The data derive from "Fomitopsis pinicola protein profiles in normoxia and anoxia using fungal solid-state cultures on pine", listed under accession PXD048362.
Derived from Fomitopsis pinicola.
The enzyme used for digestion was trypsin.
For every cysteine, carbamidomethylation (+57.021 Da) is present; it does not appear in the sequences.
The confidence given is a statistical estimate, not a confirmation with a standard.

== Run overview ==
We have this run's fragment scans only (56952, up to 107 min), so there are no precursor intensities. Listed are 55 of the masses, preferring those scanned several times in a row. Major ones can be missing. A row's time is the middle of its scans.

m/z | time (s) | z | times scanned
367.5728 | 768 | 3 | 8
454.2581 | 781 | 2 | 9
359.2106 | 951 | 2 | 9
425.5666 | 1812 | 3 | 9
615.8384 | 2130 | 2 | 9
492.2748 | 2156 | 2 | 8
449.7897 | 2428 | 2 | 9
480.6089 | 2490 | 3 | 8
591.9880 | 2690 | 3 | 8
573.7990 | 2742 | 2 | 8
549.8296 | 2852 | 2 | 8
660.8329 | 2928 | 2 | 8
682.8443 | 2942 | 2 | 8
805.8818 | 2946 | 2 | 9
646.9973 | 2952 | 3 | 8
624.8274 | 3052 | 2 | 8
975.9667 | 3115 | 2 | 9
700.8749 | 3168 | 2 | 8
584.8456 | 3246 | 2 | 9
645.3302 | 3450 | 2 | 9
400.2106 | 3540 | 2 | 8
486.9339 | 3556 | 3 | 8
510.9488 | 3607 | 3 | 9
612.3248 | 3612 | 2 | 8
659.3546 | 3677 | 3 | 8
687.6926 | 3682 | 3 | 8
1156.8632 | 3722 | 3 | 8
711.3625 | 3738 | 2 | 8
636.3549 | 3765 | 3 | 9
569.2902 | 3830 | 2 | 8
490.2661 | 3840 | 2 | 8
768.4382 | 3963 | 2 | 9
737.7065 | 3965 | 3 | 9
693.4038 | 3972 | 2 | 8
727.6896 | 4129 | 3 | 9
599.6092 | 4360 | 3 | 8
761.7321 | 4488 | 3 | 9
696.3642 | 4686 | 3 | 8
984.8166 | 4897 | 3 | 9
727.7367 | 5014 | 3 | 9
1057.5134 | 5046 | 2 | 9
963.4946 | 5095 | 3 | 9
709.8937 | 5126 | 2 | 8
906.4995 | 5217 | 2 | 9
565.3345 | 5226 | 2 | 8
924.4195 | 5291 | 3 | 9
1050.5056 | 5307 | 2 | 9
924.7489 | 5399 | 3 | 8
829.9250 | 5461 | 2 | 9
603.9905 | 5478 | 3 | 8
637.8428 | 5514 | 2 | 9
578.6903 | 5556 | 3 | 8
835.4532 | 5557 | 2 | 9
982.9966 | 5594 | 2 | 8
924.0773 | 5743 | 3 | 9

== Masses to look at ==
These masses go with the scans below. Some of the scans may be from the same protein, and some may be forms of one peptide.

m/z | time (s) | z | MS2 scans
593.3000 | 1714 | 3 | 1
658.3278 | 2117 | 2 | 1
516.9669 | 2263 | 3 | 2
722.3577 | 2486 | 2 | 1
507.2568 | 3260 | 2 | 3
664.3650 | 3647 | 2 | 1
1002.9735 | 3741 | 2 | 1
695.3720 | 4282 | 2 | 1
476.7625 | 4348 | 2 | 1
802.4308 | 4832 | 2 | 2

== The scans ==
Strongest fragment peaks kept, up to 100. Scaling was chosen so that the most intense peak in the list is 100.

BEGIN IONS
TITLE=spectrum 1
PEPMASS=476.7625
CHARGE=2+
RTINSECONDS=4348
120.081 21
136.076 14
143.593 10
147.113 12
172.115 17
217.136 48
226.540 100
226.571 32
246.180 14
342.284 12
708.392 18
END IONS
Hits: {"MLFDSLVK": "very likely"}
Source protein: PRP1 splicing factor N-terminal domain-containing protein (FOMPIDRAFT_1155763, S8EQ28, Fomitopsis schrenkii)
Annotated peaks:
imm F	120.081
y1	147.113
a2	217.136
y2	246.180
y6	708.392

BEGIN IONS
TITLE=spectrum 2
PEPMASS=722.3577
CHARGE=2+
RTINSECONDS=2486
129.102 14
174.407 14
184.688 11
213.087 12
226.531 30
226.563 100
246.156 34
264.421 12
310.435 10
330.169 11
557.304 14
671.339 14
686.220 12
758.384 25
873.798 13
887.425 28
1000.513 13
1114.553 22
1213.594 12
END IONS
Hits: {"ETVNLESNPVDAR": "near certain"}
Source protein: PRP1 splicing factor N-terminal domain-containing protein (FOMPIDRAFT_1155763, S8EQ28, Fomitopsis schrenkii)
Annotated peaks:
b2-18	213.087
y2	246.156
b3	330.169
b5	557.304
y6	671.339
y7	758.384
b8	887.425
y9	1000.513
y10	1114.553
y11	1213.594

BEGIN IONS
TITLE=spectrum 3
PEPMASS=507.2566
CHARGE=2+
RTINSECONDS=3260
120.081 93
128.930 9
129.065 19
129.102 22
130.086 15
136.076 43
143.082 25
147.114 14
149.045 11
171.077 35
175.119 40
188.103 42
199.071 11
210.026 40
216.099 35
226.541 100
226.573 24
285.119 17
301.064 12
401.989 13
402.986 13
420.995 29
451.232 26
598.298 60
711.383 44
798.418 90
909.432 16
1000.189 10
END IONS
Hits: {"NTSLFFER": "near certain"}
Source protein: NAD-binding protein (FOMPIDRAFT_118521, S8E0G7, Fomitopsis schrenkii)
Annotated peaks:
imm F	120.081
y1	175.119
a2	188.103
b2-17	199.071
b2	216.099
b3-18	285.119
y3	451.232
y4	598.298
y5	711.383
y6	798.418

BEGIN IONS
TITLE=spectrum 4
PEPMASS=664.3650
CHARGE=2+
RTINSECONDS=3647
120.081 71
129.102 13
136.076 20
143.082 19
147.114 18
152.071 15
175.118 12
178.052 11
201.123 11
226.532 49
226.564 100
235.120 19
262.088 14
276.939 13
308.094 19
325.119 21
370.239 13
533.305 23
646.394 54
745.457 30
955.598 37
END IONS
Hits: {"AADDPLVLSTVAR": "near certain"}
Source protein: PRP1 splicing factor N-terminal domain-containing protein (FOMPIDRAFT_1155763, S8EQ28, Fomitopsis schrenkii)
Annotated peaks:
b2	143.082
y1	175.118
y5	533.305
y6	646.394
y7	745.457
y9	955.598

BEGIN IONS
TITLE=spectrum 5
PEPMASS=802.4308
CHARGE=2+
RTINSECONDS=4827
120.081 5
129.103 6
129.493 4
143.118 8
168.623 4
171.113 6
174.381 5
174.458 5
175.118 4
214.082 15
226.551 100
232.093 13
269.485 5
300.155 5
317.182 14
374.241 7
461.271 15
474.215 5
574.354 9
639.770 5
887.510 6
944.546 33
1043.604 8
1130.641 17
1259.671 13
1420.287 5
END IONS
Hits: {"SSGLESVGEAILSVQK": "near certain"}
Source protein: NAD-binding protein (FOMPIDRAFT_118521, S8E0G7, Fomitopsis schrenkii)
Annotated peaks:
y1-18	129.103
internal GL-28	143.118
internal GL	171.113
b3-18	214.082
b3	232.093
internal GLE	300.155
y3	374.241
y4	461.271
b5	474.215
y5	574.354
y8	887.510
y9	944.546
y10	1043.604
y11	1130.641
y12	1259.671

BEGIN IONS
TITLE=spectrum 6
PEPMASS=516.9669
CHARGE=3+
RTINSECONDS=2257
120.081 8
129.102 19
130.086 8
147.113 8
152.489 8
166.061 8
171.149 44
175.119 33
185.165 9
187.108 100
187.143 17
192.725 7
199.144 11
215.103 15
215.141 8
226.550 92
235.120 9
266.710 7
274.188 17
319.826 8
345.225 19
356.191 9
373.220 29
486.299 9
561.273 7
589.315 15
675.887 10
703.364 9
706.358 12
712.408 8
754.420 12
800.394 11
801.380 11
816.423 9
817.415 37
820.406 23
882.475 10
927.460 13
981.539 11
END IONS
Hits: {"VVLANAVQHVGQSVK": "very likely"}
Source protein: PRP1 splicing factor N-terminal domain-containing protein (FOMPIDRAFT_1155763, S8EQ28, Fomitopsis schrenkii)
Annotated peaks:
y1-18	129.102
y1-17	130.086
y1	147.113
a2	171.149
b2	199.144
y13^2+	675.887
y7	754.420
y8	882.475
y9	981.539

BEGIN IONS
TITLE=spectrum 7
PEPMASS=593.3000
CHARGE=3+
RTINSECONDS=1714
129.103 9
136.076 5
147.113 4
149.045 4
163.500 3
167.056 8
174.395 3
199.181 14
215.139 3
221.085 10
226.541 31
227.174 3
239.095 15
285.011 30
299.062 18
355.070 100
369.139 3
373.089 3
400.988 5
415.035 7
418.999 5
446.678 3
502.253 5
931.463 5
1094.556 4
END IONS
Hits: {"LLEQEAYATEKPEEK": "very likely"}
Source protein: PRP1 splicing factor N-terminal domain-containing protein (FOMPIDRAFT_1155763, S8EQ28, Fomitopsis schrenkii)
Annotated peaks:
y1-18	129.103
imm Y	136.076
y1	147.113
a2	199.181
b2	227.174
y4	502.253
y8	931.463
y9	1094.556

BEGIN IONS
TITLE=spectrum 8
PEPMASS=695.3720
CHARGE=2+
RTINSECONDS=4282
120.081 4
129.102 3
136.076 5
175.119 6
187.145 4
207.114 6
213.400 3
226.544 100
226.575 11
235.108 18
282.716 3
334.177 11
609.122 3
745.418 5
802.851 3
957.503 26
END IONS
Hits: {"SFVVPDSVIVGDR": "very likely"}
Source protein: PRP1 splicing factor N-terminal domain-containing protein (FOMPIDRAFT_1155763, S8EQ28, Fomitopsis schrenkii)
Annotated peaks:
imm F	120.081
y1	175.119
a2	207.114
b2	235.108
b3	334.177
y7	745.418
y9	957.503

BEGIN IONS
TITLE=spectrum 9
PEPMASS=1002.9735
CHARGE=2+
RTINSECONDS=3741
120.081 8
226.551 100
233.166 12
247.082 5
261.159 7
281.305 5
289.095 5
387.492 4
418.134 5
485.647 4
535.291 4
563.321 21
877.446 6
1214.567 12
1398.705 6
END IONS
Hits: {"FIECGAISSYNAEPYGVK": "very likely"}
Source protein: NAD-binding protein (FOMPIDRAFT_118521, S8E0G7, Fomitopsis schrenkii)
Annotated peaks:
imm F	120.081
a2	233.166
b2	261.159
y5	563.321
y8	877.446
y11	1214.567
y13	1398.705

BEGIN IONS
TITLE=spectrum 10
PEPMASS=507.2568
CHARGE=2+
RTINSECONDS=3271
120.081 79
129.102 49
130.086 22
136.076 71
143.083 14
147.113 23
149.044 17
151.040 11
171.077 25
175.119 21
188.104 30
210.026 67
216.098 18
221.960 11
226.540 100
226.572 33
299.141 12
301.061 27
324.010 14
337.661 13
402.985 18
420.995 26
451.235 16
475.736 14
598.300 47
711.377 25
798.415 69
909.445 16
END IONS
Same precursor as scan 3 and at about the same time. The peaks in common include scan 3's b2, y1, y3, y4, y5 and y6.
Hits: {"NTSLFFER": "near certain"}
Source protein: NAD-binding protein (FOMPIDRAFT_118521, S8E0G7, Fomitopsis schrenkii)
Annotated peaks:
imm F	120.081
y1	175.119
a2	188.104
b2	216.098
y3	451.235
y4	598.300
y5	711.377
y6	798.415

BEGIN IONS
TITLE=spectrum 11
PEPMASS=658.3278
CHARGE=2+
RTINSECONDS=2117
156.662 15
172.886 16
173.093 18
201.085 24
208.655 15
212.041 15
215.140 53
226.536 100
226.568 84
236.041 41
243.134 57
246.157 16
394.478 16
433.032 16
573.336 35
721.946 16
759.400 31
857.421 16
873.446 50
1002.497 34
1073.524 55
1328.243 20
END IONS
Hits: {"IEAENGELDVAR": "near certain"}
Source protein: PRP1 splicing factor N-terminal domain-containing protein (FOMPIDRAFT_1155763, S8EQ28, Fomitopsis schrenkii)
Annotated peaks:
a2	215.140
b2	243.134
y2	246.157
y5	573.336
y7	759.400
y8	873.446
y10	1073.524

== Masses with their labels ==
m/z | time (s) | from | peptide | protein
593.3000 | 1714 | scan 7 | LLEQEAYATEKPEEK | PRP1 splicing factor N-terminal domain-containing protein (S8EQ28)
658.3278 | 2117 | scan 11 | IEAENGELDVAR | PRP1 splicing factor N-terminal domain-containing protein (S8EQ28)
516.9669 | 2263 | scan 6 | VVLANAVQHVGQSVK | PRP1 splicing factor N-terminal domain-containing protein (S8EQ28)
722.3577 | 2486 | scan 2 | ETVNLESNPVDAR | PRP1 splicing factor N-terminal domain-containing protein (S8EQ28)
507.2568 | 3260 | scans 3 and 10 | NTSLFFER | NAD-binding protein (S8E0G7)
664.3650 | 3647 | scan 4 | AADDPLVLSTVAR | PRP1 splicing factor N-terminal domain-containing protein (S8EQ28)
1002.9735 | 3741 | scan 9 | FIECGAISSYNAEPYGVK | NAD-binding protein (S8E0G7)
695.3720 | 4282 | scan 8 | SFVVPDSVIVGDR | PRP1 splicing factor N-terminal domain-containing protein (S8EQ28)
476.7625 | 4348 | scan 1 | MLFDSLVK | PRP1 splicing factor N-terminal domain-containing protein (S8EQ28)
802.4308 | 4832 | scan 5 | SSGLESVGEAILSVQK | NAD-binding protein (S8E0G7)

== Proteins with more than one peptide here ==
- Scans 1, 2, 4, 6, 7, 8 and 11: 7 peptides of PRP1 splicing factor N-terminal domain-containing protein (FOMPIDRAFT_1155763, S8EQ28, Fomitopsis schrenkii). These scans cover residues 165-177, 267-274, 331-345, 380-392, 445-459, 635-646 and 821-833 of its 922 residues.
- Scans 3, 5, 9 and 10: 3 peptides of NAD-binding protein (FOMPIDRAFT_118521, S8E0G7, Fomitopsis schrenkii). These scans cover residues 255-280 and 320-335 of its 350 residues.